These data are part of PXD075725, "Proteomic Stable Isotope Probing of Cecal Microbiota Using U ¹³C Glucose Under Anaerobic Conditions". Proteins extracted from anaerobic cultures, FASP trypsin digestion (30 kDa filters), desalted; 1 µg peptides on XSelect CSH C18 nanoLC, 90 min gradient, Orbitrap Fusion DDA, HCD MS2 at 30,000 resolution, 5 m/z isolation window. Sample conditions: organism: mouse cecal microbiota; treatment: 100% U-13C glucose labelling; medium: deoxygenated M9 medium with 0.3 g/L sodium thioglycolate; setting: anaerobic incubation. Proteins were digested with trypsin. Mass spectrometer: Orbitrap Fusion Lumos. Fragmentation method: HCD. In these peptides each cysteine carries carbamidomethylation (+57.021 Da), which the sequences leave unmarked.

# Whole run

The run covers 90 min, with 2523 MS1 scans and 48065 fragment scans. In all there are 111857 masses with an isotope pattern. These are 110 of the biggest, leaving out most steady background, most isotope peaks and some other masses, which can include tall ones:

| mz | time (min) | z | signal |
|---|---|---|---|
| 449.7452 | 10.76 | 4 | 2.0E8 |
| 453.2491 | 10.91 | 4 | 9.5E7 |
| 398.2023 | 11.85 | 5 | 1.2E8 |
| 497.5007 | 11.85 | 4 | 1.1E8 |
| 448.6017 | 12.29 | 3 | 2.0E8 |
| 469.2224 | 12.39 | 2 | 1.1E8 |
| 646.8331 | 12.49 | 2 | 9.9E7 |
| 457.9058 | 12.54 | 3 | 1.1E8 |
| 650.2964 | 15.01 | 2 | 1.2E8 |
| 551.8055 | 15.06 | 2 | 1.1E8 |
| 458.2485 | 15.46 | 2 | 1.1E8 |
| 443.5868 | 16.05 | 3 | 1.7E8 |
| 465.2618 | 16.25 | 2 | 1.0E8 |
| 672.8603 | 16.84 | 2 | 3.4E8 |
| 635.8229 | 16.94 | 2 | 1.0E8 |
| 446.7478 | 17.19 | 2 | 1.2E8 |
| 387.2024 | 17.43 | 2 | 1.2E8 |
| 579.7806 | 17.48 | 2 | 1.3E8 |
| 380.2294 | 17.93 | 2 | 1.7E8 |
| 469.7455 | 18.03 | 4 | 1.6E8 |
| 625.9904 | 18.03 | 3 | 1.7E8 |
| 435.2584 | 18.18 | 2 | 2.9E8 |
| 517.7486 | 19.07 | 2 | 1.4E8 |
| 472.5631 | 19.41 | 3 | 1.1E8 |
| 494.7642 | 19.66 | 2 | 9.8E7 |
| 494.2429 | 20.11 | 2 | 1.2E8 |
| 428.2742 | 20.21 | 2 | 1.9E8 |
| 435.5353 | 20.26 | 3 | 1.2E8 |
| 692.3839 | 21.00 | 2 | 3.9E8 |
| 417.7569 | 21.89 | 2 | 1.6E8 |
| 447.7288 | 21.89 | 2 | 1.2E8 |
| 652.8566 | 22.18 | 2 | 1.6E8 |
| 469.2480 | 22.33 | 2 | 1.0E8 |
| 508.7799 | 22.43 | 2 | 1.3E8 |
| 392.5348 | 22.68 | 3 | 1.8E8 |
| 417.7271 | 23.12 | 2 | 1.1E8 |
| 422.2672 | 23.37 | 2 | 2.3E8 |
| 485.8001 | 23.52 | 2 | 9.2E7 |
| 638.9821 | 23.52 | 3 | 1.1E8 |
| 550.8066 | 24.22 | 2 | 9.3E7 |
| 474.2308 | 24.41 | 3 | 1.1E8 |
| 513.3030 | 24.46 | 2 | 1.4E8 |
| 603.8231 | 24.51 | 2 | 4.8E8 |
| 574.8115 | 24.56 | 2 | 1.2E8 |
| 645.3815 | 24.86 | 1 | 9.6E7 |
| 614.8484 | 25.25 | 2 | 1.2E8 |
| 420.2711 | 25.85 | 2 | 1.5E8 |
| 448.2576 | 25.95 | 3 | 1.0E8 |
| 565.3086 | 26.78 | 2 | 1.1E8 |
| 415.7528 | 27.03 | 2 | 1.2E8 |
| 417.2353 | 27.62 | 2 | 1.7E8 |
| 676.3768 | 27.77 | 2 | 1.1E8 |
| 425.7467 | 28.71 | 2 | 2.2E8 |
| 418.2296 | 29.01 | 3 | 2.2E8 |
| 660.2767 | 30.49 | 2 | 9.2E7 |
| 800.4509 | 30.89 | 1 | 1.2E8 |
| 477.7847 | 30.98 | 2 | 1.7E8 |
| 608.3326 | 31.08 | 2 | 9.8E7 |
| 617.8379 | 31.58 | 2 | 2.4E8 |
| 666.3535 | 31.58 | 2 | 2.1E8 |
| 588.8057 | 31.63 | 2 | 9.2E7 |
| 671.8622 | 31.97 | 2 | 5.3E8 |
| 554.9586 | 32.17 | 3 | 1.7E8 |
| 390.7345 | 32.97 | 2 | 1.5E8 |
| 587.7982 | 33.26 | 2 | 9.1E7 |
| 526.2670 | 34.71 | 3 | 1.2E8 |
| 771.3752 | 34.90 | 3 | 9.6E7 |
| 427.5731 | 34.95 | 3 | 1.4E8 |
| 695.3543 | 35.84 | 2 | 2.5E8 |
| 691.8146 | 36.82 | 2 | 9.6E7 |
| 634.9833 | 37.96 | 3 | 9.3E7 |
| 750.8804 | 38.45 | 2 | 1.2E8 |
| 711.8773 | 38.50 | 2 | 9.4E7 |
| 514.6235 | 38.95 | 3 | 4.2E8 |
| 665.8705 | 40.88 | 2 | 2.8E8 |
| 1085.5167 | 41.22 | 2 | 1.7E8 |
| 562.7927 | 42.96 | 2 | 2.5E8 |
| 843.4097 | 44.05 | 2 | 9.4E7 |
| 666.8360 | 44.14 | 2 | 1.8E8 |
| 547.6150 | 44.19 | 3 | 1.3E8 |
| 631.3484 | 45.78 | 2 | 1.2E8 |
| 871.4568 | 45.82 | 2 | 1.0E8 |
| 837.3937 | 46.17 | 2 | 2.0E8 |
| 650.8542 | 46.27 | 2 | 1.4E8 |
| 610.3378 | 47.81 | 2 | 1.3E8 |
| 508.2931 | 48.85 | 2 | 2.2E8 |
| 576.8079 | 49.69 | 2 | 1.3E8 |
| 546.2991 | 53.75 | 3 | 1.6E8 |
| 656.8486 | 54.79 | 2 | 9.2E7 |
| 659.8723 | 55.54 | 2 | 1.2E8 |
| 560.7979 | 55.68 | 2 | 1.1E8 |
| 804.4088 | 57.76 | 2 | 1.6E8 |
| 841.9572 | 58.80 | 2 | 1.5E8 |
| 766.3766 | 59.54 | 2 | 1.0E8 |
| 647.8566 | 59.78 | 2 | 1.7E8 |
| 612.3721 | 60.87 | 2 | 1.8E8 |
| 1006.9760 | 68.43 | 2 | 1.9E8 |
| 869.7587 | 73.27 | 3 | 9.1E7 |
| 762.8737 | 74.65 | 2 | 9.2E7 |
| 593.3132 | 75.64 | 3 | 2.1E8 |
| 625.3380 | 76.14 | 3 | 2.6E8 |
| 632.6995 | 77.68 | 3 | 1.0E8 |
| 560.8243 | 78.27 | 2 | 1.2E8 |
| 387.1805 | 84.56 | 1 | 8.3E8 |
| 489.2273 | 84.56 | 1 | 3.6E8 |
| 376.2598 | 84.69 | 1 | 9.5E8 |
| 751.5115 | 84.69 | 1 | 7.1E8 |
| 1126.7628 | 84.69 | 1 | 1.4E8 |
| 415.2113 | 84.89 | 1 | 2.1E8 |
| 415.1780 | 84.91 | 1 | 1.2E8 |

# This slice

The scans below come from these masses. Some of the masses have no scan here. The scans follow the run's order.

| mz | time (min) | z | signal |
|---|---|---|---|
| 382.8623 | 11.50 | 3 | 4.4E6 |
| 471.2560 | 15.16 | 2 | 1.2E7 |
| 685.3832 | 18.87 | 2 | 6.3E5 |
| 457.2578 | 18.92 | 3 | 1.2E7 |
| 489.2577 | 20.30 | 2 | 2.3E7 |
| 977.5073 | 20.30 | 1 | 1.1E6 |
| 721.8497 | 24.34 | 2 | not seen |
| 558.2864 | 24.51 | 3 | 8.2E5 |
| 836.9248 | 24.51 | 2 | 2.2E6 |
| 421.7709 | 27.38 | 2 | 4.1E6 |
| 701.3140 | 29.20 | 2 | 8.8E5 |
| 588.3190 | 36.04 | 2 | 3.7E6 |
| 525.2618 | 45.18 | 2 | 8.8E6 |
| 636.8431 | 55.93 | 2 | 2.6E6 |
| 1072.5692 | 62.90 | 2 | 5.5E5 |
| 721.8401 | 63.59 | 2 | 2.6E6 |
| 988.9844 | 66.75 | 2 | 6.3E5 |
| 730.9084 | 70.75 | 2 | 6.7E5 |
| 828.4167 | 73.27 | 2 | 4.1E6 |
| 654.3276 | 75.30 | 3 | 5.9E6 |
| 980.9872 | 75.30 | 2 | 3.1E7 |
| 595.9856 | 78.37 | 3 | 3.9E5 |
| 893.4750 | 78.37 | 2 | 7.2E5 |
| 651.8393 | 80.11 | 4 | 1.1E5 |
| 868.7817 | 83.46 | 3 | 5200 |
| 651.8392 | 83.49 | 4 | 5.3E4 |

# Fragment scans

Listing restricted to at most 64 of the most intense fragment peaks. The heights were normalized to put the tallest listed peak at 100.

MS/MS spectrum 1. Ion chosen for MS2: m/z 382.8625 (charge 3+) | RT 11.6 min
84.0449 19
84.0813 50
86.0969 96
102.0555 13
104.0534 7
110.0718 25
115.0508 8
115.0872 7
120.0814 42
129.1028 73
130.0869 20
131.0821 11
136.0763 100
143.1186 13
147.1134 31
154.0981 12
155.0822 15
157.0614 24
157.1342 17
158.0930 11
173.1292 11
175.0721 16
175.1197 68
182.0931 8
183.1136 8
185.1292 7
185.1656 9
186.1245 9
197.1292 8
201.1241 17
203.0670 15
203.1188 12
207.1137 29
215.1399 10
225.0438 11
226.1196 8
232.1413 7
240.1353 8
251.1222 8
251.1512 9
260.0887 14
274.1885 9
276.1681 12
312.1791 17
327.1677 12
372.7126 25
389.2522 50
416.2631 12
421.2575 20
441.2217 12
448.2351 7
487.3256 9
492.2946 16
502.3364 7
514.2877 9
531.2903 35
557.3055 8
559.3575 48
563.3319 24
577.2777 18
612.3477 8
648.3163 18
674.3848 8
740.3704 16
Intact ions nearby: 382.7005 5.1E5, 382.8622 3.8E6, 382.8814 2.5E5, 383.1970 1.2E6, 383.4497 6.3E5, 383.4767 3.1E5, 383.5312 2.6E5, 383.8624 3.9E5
Peptide call: KFMGELEHR
Certainty: 70%
Could also be: none of these (prob. 30%)
Fragment ions: 86.0969 [imm. L/I], 175.1197 [y1], 84.0813 [imm. K-17], 120.0814 [imm. F], 110.0718 [imm. H], 84.0449 [imm. E-18], 312.1791 [y2], 740.3704 [y6], 102.0555 [imm. E], 441.2217 [y3], 276.1681 [b2], 158.0930 [y1-17], 104.0534 [imm. M]

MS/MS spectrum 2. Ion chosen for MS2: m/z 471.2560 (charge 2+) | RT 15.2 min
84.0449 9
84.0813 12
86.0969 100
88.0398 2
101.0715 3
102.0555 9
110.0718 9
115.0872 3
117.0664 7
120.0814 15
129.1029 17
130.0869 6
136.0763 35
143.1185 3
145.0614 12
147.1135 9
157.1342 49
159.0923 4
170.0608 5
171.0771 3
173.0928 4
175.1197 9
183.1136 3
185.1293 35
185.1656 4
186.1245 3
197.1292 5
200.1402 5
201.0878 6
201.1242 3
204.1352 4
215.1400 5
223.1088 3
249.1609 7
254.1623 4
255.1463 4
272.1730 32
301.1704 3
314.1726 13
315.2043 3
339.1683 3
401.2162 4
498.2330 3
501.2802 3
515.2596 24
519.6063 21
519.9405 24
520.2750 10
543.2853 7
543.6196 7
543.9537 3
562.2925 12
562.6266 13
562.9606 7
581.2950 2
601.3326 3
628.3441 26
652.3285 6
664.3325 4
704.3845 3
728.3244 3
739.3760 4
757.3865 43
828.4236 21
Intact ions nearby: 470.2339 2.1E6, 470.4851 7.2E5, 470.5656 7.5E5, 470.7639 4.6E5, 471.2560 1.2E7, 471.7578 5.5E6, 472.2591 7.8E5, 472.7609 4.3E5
Peptide call: LAELNEPR
Certainty: 99%
Fragment ions: 86.0969 [imm. L/I], 157.1342 [a2], 757.3865 [y6], 185.1293 [b2], 272.1730 [y2], 628.3441 [y5], 515.2596 [y4], 828.4236 [y7], 314.1726 [b3], 175.1197 [y1], 102.0555 [imm. E], 84.0449 [imm. E-18], 201.0878 [int. AE], 652.3285 [b6-18], 401.2162 [y3], 255.1463 [y2-17], 173.0928 [int. AE-28], 739.3760 [y6-18], 254.1623 [y2-18], 498.2330 [y4-17]

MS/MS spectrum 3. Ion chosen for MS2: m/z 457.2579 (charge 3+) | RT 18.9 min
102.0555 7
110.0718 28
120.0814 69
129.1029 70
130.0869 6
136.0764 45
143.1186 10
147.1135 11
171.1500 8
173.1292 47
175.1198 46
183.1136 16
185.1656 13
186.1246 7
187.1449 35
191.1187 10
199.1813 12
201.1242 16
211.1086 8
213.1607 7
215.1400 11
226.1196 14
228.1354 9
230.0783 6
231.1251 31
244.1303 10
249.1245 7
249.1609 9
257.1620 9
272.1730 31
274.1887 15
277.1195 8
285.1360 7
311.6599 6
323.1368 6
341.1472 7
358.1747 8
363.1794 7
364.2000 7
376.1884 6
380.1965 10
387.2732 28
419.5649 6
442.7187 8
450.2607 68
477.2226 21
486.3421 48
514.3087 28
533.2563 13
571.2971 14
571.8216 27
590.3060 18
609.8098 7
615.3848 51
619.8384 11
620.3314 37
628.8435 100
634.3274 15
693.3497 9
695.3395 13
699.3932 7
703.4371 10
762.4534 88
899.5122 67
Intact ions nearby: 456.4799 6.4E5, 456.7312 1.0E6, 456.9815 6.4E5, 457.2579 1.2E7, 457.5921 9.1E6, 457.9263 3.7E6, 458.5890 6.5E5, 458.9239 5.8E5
Peptide call: INDKHFEVIVR
Certainty: 99%
Fragment ions: 628.8435 [y10^2], 762.4534 [y6], 120.0814 [imm. F], 450.2607 [y7^2], 899.5122 [y7], 615.3848 [y5], 486.3421 [y4], 175.1198 [y1], 620.3314 [y10-17^2], 514.3087 [y8^2], 387.2732 [y3], 110.0718 [imm. H], 571.8216 [y9^2], 590.3060 [b5-18], 274.1887 [y2], 185.1656 [int. VI-28], 619.8384 [y10-18^2], 244.1303 [int. DK], 257.1620 [y2-17], 228.1354 [b2], 277.1195 [int. FE], 358.1747 [int. NDK], 211.1086 [b2-17], 442.7187 [b7^2], 213.1607 [int. VI], 102.0555 [imm. E], 285.1360 [int. HF], 249.1245 [int. FE-28], 376.1884 [int. FEV], 230.0783 [int. ND], 419.5649 [y10^3]

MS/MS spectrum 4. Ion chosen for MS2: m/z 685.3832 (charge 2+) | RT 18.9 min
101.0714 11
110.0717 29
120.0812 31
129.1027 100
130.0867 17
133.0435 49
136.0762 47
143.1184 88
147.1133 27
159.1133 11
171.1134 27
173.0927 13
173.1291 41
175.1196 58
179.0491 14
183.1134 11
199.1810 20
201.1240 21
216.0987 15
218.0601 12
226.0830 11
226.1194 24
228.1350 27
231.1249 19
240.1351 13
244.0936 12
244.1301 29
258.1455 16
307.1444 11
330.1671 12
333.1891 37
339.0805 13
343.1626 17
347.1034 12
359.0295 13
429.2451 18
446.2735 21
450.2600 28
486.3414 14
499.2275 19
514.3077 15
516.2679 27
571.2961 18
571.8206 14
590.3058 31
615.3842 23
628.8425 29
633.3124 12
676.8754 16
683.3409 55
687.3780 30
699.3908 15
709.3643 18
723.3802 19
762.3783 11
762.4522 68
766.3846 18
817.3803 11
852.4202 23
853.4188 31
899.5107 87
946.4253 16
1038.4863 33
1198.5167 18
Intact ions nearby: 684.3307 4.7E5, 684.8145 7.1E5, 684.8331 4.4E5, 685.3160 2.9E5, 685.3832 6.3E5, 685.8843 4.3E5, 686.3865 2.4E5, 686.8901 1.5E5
The same neutral mass as scan 3, in a different charge state and at about the same time. Shared peaks include that scan's y4, y5, y6, y7, y7^2, y8^2, y9^2 and y10^2.
Peptide call: INDKHFEVIVR
Certainty: 99%
Fragment ions: 899.5107 [y7], 762.4522 [y6], 175.1196 [y1], 590.3058 [b5-18], 120.0812 [imm. F], 628.8425 [y10^2], 110.0717 [imm. H], 450.2600 [y7^2], 228.1350 [b2], 615.3842 [y5], 343.1626 [b3], 676.8754 [precursor-17^2], 514.3077 [y8^2], 486.3414 [y4], 571.8206 [y9^2]

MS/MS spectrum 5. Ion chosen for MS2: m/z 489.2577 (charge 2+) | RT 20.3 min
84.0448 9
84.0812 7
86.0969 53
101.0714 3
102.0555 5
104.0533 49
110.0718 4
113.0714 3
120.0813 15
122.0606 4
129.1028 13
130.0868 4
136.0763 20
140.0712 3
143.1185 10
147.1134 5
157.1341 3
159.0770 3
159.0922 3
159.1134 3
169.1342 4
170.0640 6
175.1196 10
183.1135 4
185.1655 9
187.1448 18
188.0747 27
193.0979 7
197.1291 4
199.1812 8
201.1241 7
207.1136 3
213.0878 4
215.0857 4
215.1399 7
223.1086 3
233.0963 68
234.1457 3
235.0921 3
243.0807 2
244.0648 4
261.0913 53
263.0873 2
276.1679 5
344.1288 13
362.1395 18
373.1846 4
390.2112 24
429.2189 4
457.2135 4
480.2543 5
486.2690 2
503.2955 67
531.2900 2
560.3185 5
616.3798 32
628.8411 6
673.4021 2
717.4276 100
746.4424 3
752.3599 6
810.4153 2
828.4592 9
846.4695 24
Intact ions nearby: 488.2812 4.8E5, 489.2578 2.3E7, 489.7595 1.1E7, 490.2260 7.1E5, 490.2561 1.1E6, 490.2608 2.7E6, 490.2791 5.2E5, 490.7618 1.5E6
Peptide call: METIINTR
Certainty: 99%
Fragment ions: 717.4276 [y6], 233.0963 [a2], 503.2955 [y4], 86.0969 [imm. L/I], 261.0913 [b2], 104.0533 [imm. M], 616.3798 [y5], 390.2112 [y3], 846.4695 [y7], 362.1395 [b3], 187.1448 [int. TI-28], 344.1288 [b3-18], 175.1196 [y1], 828.4592 [y7-18], 84.0448 [imm. E-18], 215.1399 [int. TI], 102.0555 [imm. E], 276.1679 [y2], 480.2543 [precursor-18^2], 197.1291 [int. TI-18], 373.1846 [y3-17], 457.2135 [b4-18], 243.0807 [b2-18], 486.2690 [y4-17]

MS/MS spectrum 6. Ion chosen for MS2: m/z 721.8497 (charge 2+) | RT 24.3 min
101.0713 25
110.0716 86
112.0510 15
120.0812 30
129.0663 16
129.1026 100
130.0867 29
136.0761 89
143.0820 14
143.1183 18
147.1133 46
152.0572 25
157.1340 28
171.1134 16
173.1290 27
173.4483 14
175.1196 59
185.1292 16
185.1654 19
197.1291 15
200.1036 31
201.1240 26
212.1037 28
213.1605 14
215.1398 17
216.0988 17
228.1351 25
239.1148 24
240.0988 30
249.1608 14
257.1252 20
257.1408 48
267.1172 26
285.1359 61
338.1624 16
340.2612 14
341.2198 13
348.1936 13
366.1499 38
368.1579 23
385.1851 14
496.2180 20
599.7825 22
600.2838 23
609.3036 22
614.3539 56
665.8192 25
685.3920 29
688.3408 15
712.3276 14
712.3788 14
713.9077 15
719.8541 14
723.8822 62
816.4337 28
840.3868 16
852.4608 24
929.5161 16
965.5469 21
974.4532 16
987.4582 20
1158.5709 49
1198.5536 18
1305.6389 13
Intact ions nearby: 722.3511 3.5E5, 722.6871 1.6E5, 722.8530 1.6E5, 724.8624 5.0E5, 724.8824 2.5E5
Peptide call: HFALNNQEQWR
Certainty: 75%
Could also be: none of these (prob. 25%)
Fragment ions: 110.0716 [imm. H], 285.1359 [b2], 175.1196 [y1], 1158.5709 [y9], 257.1408 [a2], 120.0812 [imm. F], 101.0713 [imm. Q], 338.1624 [b3-18], 974.4532 [y7], 1305.6389 [y10]
Probably co-isolated: AATPNFQYDASTR/2 at m/z 721.34, with 143.0820 [b2], 712.3276 [y6], 840.3868 [y7], 987.4582 [y8], 1198.5536 [y10]

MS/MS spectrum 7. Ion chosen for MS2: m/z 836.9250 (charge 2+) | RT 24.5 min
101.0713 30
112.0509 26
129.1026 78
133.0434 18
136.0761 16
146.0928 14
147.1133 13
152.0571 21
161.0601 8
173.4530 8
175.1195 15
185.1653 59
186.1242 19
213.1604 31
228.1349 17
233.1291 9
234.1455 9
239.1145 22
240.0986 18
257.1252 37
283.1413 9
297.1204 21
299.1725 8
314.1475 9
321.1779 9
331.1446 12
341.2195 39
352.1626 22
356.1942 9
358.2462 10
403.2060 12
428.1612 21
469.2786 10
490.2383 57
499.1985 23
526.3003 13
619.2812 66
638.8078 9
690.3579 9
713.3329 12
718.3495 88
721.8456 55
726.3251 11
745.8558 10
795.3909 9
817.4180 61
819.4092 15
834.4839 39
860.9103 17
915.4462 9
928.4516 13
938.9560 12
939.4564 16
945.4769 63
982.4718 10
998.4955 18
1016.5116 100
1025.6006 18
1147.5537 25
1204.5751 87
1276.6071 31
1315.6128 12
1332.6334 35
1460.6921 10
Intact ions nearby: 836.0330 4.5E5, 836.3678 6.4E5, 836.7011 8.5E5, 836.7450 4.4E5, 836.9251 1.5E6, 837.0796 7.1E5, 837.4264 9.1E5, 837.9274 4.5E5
Peptide call: IVQQGMAQVVESNNR
Certainty: 99%
Fragment ions: 1016.5116 [y9], 718.3495 [y6], 1204.5751 [y11], 619.2812 [y5], 945.4769 [y8], 817.4180 [y7], 185.1653 [a2], 490.2383 [y4], 721.8456 [y13-18^2], 341.2195 [b3], 257.1252 [int. QQ], 1332.6334 [y12], 213.1604 [b2], 101.0713 [imm. Q], 1147.5537 [y10], 998.4955 [y9-18], 228.1349 [int. VQ], 175.1195 [y1], 928.4516 [y8-17], 526.3003 [b5], 403.2060 [y3], 331.1446 [int. MAQ], 1315.6128 [y12-17], 469.2786 [b4], 1460.6921 [y13], 314.1475 [int. QQG], 356.1942 [int. VQQ], 299.1725 [int. AQV]

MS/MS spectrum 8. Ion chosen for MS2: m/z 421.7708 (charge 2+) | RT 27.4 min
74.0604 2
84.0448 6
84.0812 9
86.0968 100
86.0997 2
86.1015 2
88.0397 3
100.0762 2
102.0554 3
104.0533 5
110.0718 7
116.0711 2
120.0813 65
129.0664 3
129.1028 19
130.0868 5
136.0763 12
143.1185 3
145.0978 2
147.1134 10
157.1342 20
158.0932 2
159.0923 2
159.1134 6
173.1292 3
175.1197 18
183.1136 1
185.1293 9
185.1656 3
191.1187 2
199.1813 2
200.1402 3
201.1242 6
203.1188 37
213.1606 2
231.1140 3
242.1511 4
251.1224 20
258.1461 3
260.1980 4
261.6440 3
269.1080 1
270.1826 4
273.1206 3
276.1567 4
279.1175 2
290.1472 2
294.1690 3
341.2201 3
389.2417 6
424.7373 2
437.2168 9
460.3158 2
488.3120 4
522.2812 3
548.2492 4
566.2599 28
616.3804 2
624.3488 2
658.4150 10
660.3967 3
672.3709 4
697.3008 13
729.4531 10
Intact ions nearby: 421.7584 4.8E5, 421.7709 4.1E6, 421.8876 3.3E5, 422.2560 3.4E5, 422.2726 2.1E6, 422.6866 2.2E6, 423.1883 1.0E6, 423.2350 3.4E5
Peptide call: IAGIVLEK
Certainty: 99%
Fragment ions: 86.0968 [imm. L/I], 157.1342 [a2], 129.1028 [y1-18], 729.4531 [y7], 658.4150 [y6], 147.1134 [y1], 84.0812 [imm. K-17], 185.1293 [b2], 389.2417 [y3], 84.0448 [imm. E-18], 130.0868 [y1-17], 270.1826 [int. GIV], 488.3120 [y4], 242.1511 [b3], 276.1567 [y2], 341.2201 [int. AGIV], 102.0554 [imm. E], 258.1461 [y2-18]

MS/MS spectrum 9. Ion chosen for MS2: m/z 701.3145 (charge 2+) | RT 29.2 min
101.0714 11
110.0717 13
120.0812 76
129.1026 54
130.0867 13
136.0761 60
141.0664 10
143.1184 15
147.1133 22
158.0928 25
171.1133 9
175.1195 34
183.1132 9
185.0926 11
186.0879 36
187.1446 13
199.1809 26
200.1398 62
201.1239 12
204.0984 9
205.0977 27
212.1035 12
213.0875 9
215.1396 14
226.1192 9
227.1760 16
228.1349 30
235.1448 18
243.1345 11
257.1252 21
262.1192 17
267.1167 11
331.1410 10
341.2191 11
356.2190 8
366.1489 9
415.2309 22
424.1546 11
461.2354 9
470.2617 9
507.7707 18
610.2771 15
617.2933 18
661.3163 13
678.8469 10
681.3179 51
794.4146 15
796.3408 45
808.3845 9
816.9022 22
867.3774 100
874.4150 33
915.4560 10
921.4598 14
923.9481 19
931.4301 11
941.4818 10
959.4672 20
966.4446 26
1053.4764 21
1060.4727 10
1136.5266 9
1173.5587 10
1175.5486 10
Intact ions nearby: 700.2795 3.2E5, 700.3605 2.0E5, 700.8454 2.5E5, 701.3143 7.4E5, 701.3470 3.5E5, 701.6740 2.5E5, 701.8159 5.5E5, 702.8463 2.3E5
Peptide call: FGGSSVADACQFR
Certainty: 99%
Fragment ions: 867.3774 [y7], 120.0812 [imm. F], 681.3179 [y5], 796.3408 [y6], 175.1195 [y1], 205.0977 [b2], 966.4446 [y8], 158.0928 [y1-17], 1053.4764 [y9], 262.1192 [b3], 610.2771 [y4], 101.0714 [imm. Q], 331.1410 [b4-18]

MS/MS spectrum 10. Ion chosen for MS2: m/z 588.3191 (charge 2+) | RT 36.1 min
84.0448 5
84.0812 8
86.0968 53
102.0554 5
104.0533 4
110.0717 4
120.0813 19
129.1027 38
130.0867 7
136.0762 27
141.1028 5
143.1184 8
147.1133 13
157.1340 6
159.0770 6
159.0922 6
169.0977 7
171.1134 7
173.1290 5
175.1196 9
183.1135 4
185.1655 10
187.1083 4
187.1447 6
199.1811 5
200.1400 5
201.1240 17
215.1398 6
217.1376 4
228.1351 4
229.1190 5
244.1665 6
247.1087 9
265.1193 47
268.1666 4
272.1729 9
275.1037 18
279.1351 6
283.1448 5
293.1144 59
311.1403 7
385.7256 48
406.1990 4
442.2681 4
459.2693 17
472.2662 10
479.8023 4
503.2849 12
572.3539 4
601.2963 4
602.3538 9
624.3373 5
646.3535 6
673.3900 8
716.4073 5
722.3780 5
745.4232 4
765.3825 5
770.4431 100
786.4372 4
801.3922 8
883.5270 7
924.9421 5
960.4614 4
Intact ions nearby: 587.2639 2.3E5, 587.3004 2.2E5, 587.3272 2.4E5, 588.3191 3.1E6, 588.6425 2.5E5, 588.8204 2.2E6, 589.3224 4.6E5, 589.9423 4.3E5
Peptide call: EYIPAVGEGIK
Certainty: 99%
Fragment ions: 770.4431 [y8], 293.1144 [b2], 86.0968 [imm. L/I], 385.7256 [y8^2], 265.1193 [a2], 129.1027 [y1-18], 136.0762 [imm. Y], 275.1037 [b2-18], 147.1133 [y1], 503.2849 [y5], 602.3538 [y6], 673.3900 [y7], 84.0812 [imm. K-17], 143.1184 [int. AV-28], 130.0867 [y1-17], 169.0977 [int. PA], 883.5270 [y9], 171.1134 [int. AV], 102.0554 [a1], 84.0448 [imm. E-18], 141.1028 [int. PA-28], 406.1990 [b3], 228.1351 [int. AVG], 442.2681 [y9^2], 268.1666 [int. PAV]

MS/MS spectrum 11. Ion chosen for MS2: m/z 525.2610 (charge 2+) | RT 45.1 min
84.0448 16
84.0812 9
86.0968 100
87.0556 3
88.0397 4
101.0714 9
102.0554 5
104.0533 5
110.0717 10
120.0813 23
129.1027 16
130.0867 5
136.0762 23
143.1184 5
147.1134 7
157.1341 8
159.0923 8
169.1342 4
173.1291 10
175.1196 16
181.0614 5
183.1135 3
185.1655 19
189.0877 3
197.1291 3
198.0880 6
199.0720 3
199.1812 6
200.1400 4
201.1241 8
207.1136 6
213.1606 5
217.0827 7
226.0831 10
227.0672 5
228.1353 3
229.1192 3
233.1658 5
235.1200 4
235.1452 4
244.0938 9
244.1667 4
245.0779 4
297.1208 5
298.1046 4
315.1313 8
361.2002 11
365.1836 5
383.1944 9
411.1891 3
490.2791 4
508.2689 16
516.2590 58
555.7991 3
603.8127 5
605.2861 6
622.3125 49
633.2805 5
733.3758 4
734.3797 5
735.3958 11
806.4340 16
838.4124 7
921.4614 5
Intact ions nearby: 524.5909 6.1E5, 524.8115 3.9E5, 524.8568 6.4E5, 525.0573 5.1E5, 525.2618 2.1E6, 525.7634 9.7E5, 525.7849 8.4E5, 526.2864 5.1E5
Peptide call: QDAINFWR
Certainty: 99%
Fragment ions: 86.0968 [imm. L/I], 516.2590 [precursor-18^2], 622.3125 [y4], 120.0813 [imm. F], 84.0448 [imm. Q-17], 806.4340 [y6], 508.2689 [y3], 175.1196 [y1], 361.2002 [y2], 735.3958 [y5], 226.0831 [b2-18], 101.0714 [a1], 244.0938 [b2], 159.0923 [imm. W], 315.1313 [b3], 605.2861 [y4-17], 227.0672 [b2-17], 297.1208 [b3-18], 921.4614 [y7], 298.1046 [b3-17], 88.0397 [imm. D], 200.1400 [int. IN-28], 228.1353 [int. IN], 411.1891 [b4-17], 87.0556 [imm. N]

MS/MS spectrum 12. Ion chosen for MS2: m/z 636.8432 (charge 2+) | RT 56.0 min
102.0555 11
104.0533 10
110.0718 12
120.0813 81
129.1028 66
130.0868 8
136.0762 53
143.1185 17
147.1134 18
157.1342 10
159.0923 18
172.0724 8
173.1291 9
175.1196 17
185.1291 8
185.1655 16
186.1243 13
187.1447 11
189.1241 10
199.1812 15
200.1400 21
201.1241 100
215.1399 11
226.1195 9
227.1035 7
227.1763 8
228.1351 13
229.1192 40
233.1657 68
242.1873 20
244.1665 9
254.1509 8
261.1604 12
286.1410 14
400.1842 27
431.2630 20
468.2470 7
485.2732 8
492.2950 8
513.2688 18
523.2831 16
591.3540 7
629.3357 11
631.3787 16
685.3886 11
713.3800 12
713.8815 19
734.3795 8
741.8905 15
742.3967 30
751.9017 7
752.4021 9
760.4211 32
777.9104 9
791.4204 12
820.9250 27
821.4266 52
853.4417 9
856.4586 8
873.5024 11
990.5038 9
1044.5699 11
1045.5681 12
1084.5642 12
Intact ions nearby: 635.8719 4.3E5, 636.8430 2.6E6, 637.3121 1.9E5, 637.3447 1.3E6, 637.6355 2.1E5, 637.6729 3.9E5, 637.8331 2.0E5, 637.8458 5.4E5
Peptide call: DLGNIESLKNLG
Certainty: 99%
Fragment ions: 201.1241 [a2], 229.1192 [b2], 760.4211 [y7], 400.1842 [b4], 431.2630 [y4], 513.2688 [b5], 631.3787 [y6], 286.1410 [b3], 1084.5642 [b10], 1045.5681 [y10 isotope], 102.0555 [imm. E], 1044.5699 [y10], 873.5024 [y8], 189.1241 [y2], 485.2732 [y9-18^2]

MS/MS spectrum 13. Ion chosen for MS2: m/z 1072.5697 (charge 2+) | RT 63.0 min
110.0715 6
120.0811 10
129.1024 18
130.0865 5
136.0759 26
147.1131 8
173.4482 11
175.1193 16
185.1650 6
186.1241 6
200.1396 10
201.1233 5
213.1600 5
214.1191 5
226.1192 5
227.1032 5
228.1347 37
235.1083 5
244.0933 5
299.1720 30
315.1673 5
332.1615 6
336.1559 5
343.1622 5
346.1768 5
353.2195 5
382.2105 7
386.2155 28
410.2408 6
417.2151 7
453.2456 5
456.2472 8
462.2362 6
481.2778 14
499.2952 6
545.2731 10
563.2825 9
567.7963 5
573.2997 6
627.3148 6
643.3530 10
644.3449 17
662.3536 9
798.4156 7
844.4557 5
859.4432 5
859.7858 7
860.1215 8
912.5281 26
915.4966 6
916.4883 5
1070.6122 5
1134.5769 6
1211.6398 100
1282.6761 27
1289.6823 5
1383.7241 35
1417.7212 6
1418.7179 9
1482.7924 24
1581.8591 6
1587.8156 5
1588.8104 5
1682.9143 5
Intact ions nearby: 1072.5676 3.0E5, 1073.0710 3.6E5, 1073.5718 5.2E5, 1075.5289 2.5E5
Peptide call: none found

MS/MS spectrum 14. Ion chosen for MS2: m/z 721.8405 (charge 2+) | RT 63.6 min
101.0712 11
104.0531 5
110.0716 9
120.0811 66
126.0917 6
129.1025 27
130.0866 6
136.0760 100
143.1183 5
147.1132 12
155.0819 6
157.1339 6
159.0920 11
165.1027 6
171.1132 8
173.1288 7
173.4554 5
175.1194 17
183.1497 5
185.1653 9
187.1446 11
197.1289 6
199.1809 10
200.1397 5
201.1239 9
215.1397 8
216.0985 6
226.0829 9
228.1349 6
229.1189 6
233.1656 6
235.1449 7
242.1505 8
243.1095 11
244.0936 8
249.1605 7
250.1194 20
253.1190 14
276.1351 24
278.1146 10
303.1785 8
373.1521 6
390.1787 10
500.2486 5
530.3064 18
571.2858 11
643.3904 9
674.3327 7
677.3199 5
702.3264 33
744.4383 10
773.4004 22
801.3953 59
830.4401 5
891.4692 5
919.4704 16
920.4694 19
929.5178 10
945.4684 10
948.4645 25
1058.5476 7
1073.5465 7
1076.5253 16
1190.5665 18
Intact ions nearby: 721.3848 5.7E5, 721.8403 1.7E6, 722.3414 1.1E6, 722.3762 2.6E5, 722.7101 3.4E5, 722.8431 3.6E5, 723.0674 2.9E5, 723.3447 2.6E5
Peptide call: DRDIAMVFQNYA
Certainty: 99%
Fragment ions: 136.0760 [imm. Y], 120.0811 [imm. F], 801.3953 [b7], 702.3264 [b6], 948.4645 [b8], 276.1351 [int. FQ], 773.4004 [a7], 250.1194 [int. NY-28], 920.4694 [a8], 1190.5665 [b10], 1076.5253 [b9], 253.1190 [y2], 571.2858 [b5], 101.0712 [imm. Q], 243.1095 [int. QN], 278.1146 [int. NY], 390.1787 [int. FQN], 201.1239 [int. DI-28], 674.3327 [a6], 229.1189 [int. DI], 500.2486 [b4], 104.0531 [imm. M], 677.3199 [b11^2]

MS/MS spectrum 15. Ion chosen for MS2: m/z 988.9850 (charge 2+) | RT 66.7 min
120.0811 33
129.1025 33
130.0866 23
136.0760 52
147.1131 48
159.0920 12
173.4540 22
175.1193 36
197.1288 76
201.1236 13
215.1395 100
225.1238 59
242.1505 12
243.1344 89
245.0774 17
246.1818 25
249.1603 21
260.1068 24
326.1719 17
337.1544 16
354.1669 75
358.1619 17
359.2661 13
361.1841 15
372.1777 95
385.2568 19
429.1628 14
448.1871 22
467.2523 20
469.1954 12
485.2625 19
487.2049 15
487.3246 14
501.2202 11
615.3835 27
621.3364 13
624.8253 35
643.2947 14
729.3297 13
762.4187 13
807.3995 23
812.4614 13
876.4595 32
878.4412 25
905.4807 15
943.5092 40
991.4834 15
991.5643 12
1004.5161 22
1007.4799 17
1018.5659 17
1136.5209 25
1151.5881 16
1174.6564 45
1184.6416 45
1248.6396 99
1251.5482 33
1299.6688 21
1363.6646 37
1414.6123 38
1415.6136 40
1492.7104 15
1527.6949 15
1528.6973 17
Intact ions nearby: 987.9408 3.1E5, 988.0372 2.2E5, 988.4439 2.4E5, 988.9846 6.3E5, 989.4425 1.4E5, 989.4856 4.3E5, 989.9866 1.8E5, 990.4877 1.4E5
Peptide call: EIELEDPFQNM(+15.99)GAQLVK
Certainty: 99%
Fragment ions: 215.1395 [a2], 1248.6396 [y11], 372.1777 [b3], 243.1344 [b2], 354.1669 [b3-18], 225.1238 [b2-18], 147.1131 [y1], 1184.6416 [y11-64], 1363.6646 [y12], 624.8253 [y11^2], 120.0811 [imm. F], 129.1025 [y1-18], 876.4595 [y8], 615.3835 [y6], 246.1818 [y2], 130.0866 [y1-17], 1004.5161 [y9], 1299.6688 [y12-64], 467.2523 [b4-18], 485.2625 [b4], 245.0774 [int. ED], 358.1619 [int. LED], 1151.5881 [y10], 1492.7104 [y13], 487.2049 [int. ELED], 487.3246 [y4], 359.2661 [y3], 762.4187 [y7], 729.3297 [b6], 812.4614 [y8-64], 242.1505 [int. QL]

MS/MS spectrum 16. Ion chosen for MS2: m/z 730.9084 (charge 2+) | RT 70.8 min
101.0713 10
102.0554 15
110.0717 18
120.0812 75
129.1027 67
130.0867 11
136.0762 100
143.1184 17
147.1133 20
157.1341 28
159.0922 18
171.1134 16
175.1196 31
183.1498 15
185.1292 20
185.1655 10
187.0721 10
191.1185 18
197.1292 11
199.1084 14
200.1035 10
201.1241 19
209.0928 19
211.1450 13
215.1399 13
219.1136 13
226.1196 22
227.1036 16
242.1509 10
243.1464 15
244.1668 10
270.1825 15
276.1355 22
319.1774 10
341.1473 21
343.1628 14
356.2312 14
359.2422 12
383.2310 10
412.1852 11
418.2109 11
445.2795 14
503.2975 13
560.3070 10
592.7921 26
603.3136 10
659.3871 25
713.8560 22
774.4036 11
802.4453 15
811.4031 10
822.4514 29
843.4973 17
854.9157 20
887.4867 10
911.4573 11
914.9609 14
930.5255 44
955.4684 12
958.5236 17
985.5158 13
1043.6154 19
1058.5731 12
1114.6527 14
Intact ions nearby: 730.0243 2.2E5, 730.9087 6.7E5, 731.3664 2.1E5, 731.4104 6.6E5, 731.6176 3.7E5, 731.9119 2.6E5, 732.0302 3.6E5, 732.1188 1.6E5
Peptide call: FAGAALSGLLDGQLK
Certainty: 99%
Fragment ions: 120.0812 [imm. F], 129.1027 [y1-18], 930.5255 [y9], 276.1355 [b3], 147.1133 [y1], 1043.6154 [y10], 191.1185 [a2], 843.4973 [y8], 445.2795 [y4], 1114.6527 [y11], 219.1136 [b2], 418.2109 [b5], 130.0867 [y1-17], 200.1035 [int. AGA], 101.0713 [imm. Q], 560.3070 [y5]

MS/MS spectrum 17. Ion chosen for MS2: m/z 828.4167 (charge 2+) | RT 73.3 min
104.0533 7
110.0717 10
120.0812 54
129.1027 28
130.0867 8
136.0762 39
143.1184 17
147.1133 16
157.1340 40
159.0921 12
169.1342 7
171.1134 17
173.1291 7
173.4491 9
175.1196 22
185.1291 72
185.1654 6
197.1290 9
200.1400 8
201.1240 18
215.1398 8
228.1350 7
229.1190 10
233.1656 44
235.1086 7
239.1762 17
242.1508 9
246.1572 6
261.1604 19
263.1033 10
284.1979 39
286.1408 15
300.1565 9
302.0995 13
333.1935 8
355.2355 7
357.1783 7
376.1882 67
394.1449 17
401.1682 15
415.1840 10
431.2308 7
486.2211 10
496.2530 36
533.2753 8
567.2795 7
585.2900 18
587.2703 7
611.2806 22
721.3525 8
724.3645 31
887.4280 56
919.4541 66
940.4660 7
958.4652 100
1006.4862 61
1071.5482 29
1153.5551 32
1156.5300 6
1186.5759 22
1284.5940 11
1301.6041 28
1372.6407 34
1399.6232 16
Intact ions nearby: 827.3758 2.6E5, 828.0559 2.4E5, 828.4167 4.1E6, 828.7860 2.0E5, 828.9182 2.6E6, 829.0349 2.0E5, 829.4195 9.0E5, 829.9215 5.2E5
Peptide call: LAVADDIAYLDSYAR
Certainty: 99%
Fragment ions: 958.4652 [y8], 185.1291 [b2], 887.4280 [y7], 157.1340 [a2], 136.0762 [imm. Y], 284.1979 [b3], 496.2530 [y4], 1372.6407 [y12], 724.3645 [y6], 1071.5482 [y9], 1301.6041 [y11], 1186.5759 [y10], 611.2806 [y5], 175.1196 [y1], 585.2900 [b6], 201.1240 [int. DI-28], 171.1134 [int. AV], 143.1184 [int. AV-28], 286.1408 [int. VAD], 401.1682 [int. VADD], 302.0995 [int. ADD], 415.1840 [int. ADDI], 229.1190 [int. DI], 300.1565 [int. DIA], 242.1508 [int. AVA], 355.2355 [b4], 235.1086 [int. AY], 567.2795 [b6-18], 357.1783 [int. AVAD], 246.1572 [y2]

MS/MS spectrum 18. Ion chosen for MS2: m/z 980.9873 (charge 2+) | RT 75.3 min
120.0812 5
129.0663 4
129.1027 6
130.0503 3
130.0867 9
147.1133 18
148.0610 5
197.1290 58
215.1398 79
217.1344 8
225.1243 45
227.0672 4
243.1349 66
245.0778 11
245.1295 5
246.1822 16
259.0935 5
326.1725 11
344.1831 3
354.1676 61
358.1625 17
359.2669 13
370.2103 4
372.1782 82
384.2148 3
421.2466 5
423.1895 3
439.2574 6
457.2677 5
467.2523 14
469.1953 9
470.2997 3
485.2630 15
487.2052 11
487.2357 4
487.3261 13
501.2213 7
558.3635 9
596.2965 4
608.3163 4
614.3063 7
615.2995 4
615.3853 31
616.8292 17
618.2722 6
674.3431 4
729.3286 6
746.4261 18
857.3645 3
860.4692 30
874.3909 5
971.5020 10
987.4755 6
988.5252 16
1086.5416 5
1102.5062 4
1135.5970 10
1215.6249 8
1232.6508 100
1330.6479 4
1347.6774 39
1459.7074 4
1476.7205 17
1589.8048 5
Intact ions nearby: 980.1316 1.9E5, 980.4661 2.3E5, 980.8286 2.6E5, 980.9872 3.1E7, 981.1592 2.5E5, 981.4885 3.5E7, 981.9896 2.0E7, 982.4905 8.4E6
Compared with scan 15, the neutral mass is about 16.00 Da lighter. The peaks in common include that scan's b3, b4, b6, y1, y2, y3, y4 and y6. Shifted by that mass: scan 15's y7 to 746.4261, y8 to 860.4692, y9 to 988.5252, y10 to 1135.5970, y11 to 1232.6508.
Peptide call: EIELEDPFQNMGAQLVK
Certainty: 99%
Fragment ions: 1232.6508 [y11], 372.1782 [b3], 215.1398 [a2], 243.1349 [b2], 354.1676 [b3-18], 225.1243 [b2-18], 1347.6774 [y12], 615.3853 [y6], 860.4692 [y8], 746.4261 [y7], 147.1133 [y1], 1476.7205 [y13], 358.1625 [int. LED], 616.8292 [y11^2], 988.5252 [y9], 246.1822 [y2], 485.2630 [b4], 467.2523 [b4-18], 359.2669 [y3], 487.3261 [y4], 487.2052 [int. ELED], 245.0778 [int. ED], 1135.5970 [y10], 971.5020 [y9-17], 558.3635 [y5], 130.0867 [y1-17], 217.1344 [int. PF-28], 1215.6249 [y11-17], 614.3063 [b5], 729.3286 [b6], 129.1027 [y1-18], 618.2722 [int. PFQNM], 1589.8048 [y14], 457.2677 [a4], 245.1295 [int. PF], 120.0812 [imm. F], 129.0663 [int. GA], 1330.6479 [y12-17], 674.3431 [y12^2], 596.2965 [b5-18], 1459.7074 [y13-17], 370.2103 [int. GAQL], 608.3163 [y11-17^2], 487.2357 [int. PFQN], 227.0672 [int. ED-18], 470.2997 [y4-17], 344.1831 [a3]

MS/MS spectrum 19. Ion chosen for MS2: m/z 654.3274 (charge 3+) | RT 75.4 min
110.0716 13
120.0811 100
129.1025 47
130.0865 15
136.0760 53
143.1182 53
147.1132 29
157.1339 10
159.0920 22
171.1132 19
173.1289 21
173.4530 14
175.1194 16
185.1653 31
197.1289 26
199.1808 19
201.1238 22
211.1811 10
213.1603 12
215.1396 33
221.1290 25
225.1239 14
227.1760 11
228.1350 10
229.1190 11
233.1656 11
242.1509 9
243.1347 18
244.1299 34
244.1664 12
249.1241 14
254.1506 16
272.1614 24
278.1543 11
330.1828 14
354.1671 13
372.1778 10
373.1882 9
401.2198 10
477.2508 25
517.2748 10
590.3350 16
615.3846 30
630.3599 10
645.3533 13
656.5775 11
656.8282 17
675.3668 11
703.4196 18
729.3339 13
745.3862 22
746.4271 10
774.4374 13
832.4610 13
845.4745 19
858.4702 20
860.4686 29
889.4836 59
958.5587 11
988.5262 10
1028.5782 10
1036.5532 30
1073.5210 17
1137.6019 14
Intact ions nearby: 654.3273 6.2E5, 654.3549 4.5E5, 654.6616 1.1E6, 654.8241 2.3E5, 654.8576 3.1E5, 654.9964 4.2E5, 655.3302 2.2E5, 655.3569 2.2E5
Same neutral mass as scan 18, at another charge and at about the same time. Recurring here: that scan's b2, b3, b6, y1, y6, y7, y8 and y9.
Peptide call: EIELEDPFQNMGAQLVK
Certainty: 99%
Fragment ions: 120.0811 [imm. F], 129.1025 [y1-18], 215.1396 [a2], 615.3846 [y6], 860.4686 [y8], 147.1132 [y1], 243.1347 [b2], 130.0865 [y1-17], 225.1239 [b2-18], 354.1671 [b3-18], 729.3339 [b6], 244.1664 [y4^2], 988.5262 [y9], 372.1778 [b3], 746.4271 [y7], 373.1882 [int. PFQ]

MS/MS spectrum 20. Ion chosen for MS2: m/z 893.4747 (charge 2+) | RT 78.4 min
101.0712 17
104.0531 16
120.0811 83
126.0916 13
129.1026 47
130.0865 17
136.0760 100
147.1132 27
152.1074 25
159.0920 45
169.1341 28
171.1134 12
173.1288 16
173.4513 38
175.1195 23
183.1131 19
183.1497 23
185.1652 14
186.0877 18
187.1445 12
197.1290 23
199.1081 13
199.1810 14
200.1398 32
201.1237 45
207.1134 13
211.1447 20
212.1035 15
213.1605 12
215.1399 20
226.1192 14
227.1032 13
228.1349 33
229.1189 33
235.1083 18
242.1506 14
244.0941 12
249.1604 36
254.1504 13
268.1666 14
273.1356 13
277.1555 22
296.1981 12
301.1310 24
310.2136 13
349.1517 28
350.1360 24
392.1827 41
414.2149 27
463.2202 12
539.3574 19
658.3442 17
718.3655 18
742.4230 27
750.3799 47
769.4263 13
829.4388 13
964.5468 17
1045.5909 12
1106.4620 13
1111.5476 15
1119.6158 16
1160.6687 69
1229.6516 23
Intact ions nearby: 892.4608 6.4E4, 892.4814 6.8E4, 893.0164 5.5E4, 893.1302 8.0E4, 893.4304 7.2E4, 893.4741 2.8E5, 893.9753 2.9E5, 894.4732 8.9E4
Peptide call: YLDYAPVAFVSALTGAK
Certainty: 90%
Fragment ions: 136.0760 [imm. Y], 120.0811 [imm. F], 1160.6687 [y12], 129.1026 [y1-18], 201.1237 [y2-17], 392.1827 [b3], 249.1604 [a2], 200.1398 [y2-18], 147.1132 [y1], 350.1360 [int. DYA], 277.1555 [b2], 964.5468 [y10], 130.0865 [y1-17], 268.1666 [int. APV], 463.2202 [int. LDYA]

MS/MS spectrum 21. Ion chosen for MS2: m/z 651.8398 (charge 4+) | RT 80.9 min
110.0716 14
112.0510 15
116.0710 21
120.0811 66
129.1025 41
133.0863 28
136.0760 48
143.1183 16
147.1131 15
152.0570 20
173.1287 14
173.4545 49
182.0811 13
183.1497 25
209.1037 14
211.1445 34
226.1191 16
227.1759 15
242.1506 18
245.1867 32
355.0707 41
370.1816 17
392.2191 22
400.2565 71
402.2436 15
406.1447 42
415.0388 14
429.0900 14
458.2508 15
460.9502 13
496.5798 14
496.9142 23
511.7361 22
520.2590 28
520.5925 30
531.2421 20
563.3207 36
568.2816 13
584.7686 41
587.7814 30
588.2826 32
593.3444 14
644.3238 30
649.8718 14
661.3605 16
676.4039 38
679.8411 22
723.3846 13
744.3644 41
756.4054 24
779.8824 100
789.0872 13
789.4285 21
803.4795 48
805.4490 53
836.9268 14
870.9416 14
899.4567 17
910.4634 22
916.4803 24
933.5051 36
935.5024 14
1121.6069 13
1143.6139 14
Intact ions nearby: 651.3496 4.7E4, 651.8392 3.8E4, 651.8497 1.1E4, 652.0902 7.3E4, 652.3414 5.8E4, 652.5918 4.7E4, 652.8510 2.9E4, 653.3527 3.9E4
Peptide call: HAFWHSSAHLLAEALQELYPGVK
Certainty: 99%
Fragment ions: 779.8824 [b14^2], 400.2565 [y4], 120.0811 [imm. F], 805.4490 [y7], 136.0760 [imm. Y], 744.3644 [b13^2], 129.1025 [y1-18], 676.4039 [y6], 563.3207 [y5], 933.5051 [y8], 588.2826 [b10^2 isotope], 587.7814 [b10^2], 520.5925 [b14^3 isotope], 644.3238 [b11^2], 520.2590 [b14^3], 916.4803 [y8-17], 496.9142 [b13^3 isotope], 679.8411 [b12^2], 531.2421 [b9^2], 242.1506 [int. LQ], 147.1131 [y1], 458.2508 [y8-18^2], 227.1759 [int. LL], 209.1037 [b2], 496.5798 [b13^3], 110.0716 [imm. H]

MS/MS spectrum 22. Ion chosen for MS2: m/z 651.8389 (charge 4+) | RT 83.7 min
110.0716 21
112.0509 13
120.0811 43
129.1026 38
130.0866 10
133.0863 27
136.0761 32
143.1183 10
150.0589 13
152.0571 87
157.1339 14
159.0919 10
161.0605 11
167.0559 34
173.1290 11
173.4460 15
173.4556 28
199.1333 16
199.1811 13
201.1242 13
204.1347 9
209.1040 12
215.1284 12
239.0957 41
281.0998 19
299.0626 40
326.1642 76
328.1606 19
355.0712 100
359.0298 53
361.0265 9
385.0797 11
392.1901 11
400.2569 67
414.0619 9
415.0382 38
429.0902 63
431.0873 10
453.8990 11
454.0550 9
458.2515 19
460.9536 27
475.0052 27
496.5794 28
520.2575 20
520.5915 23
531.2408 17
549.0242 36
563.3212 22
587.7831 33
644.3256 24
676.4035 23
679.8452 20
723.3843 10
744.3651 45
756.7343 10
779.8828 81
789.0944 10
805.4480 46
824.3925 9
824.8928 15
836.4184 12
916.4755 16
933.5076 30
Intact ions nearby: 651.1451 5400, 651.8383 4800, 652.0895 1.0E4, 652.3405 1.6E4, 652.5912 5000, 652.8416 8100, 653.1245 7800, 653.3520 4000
Same precursor as scan 21, but 3 min later. The peaks in common include scan 21's b13^3, b14^2, b14^3, y4, y5, y6, y7 and y8.
Peptide call: HAFWHSSAHLLAEALQELYPGVK
Certainty: 99%
Fragment ions: 779.8828 [b14^2], 400.2569 [y4], 805.4480 [y7], 744.3651 [b13^2], 120.0811 [imm. F], 129.1026 [y1-18], 587.7831 [b10^2], 136.0761 [imm. Y], 933.5076 [y8], 496.5794 [b13^3], 644.3256 [b11^2], 676.4035 [y6], 520.5915 [b14^3 isotope], 563.3212 [y5], 110.0716 [imm. H], 520.2575 [b14^3], 679.8452 [b12^2], 458.2515 [y8-18^2], 531.2408 [b9^2], 916.4755 [y8-17], 209.1040 [b2], 836.4184 [b15^2], 392.1901 [b10^3], 130.0866 [y1-17], 159.0919 [imm. W]

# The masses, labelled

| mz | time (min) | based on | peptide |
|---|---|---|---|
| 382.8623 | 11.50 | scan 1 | KFMGELEHR (uncertain) |
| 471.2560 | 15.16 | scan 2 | LAELNEPR |
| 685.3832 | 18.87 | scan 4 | INDKHFEVIVR |
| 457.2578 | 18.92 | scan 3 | INDKHFEVIVR |
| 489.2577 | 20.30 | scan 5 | METIINTR |
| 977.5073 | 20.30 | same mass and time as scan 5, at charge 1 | METIINTR |
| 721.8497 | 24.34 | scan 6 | HFALNNQEQWR (uncertain) |
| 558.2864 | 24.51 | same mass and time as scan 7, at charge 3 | IVQQGMAQVVESNNR |
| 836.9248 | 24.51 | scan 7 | IVQQGMAQVVESNNR |
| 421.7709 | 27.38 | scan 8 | IAGIVLEK |
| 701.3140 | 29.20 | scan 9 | FGGSSVADACQFR |
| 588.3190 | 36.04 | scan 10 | EYIPAVGEGIK |
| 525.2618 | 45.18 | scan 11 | QDAINFWR |
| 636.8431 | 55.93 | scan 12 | DLGNIESLKNLG |
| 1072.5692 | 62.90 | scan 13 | not assigned |
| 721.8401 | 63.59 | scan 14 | DRDIAMVFQNYA |
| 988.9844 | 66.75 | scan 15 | EIELEDPFQNM(+15.99)GAQLVK |
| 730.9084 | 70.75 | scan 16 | FAGAALSGLLDGQLK |
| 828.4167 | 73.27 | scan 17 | LAVADDIAYLDSYAR |
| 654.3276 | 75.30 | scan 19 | EIELEDPFQNMGAQLVK |
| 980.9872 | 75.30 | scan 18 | EIELEDPFQNMGAQLVK |
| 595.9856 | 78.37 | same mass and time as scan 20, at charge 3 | YLDYAPVAFVSALTGAK |
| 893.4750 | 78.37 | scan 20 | YLDYAPVAFVSALTGAK |
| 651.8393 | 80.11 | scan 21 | HAFWHSSAHLLAEALQELYPGVK |
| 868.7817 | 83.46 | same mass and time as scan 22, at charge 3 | HAFWHSSAHLLAEALQELYPGVK |
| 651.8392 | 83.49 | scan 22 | HAFWHSSAHLLAEALQELYPGVK |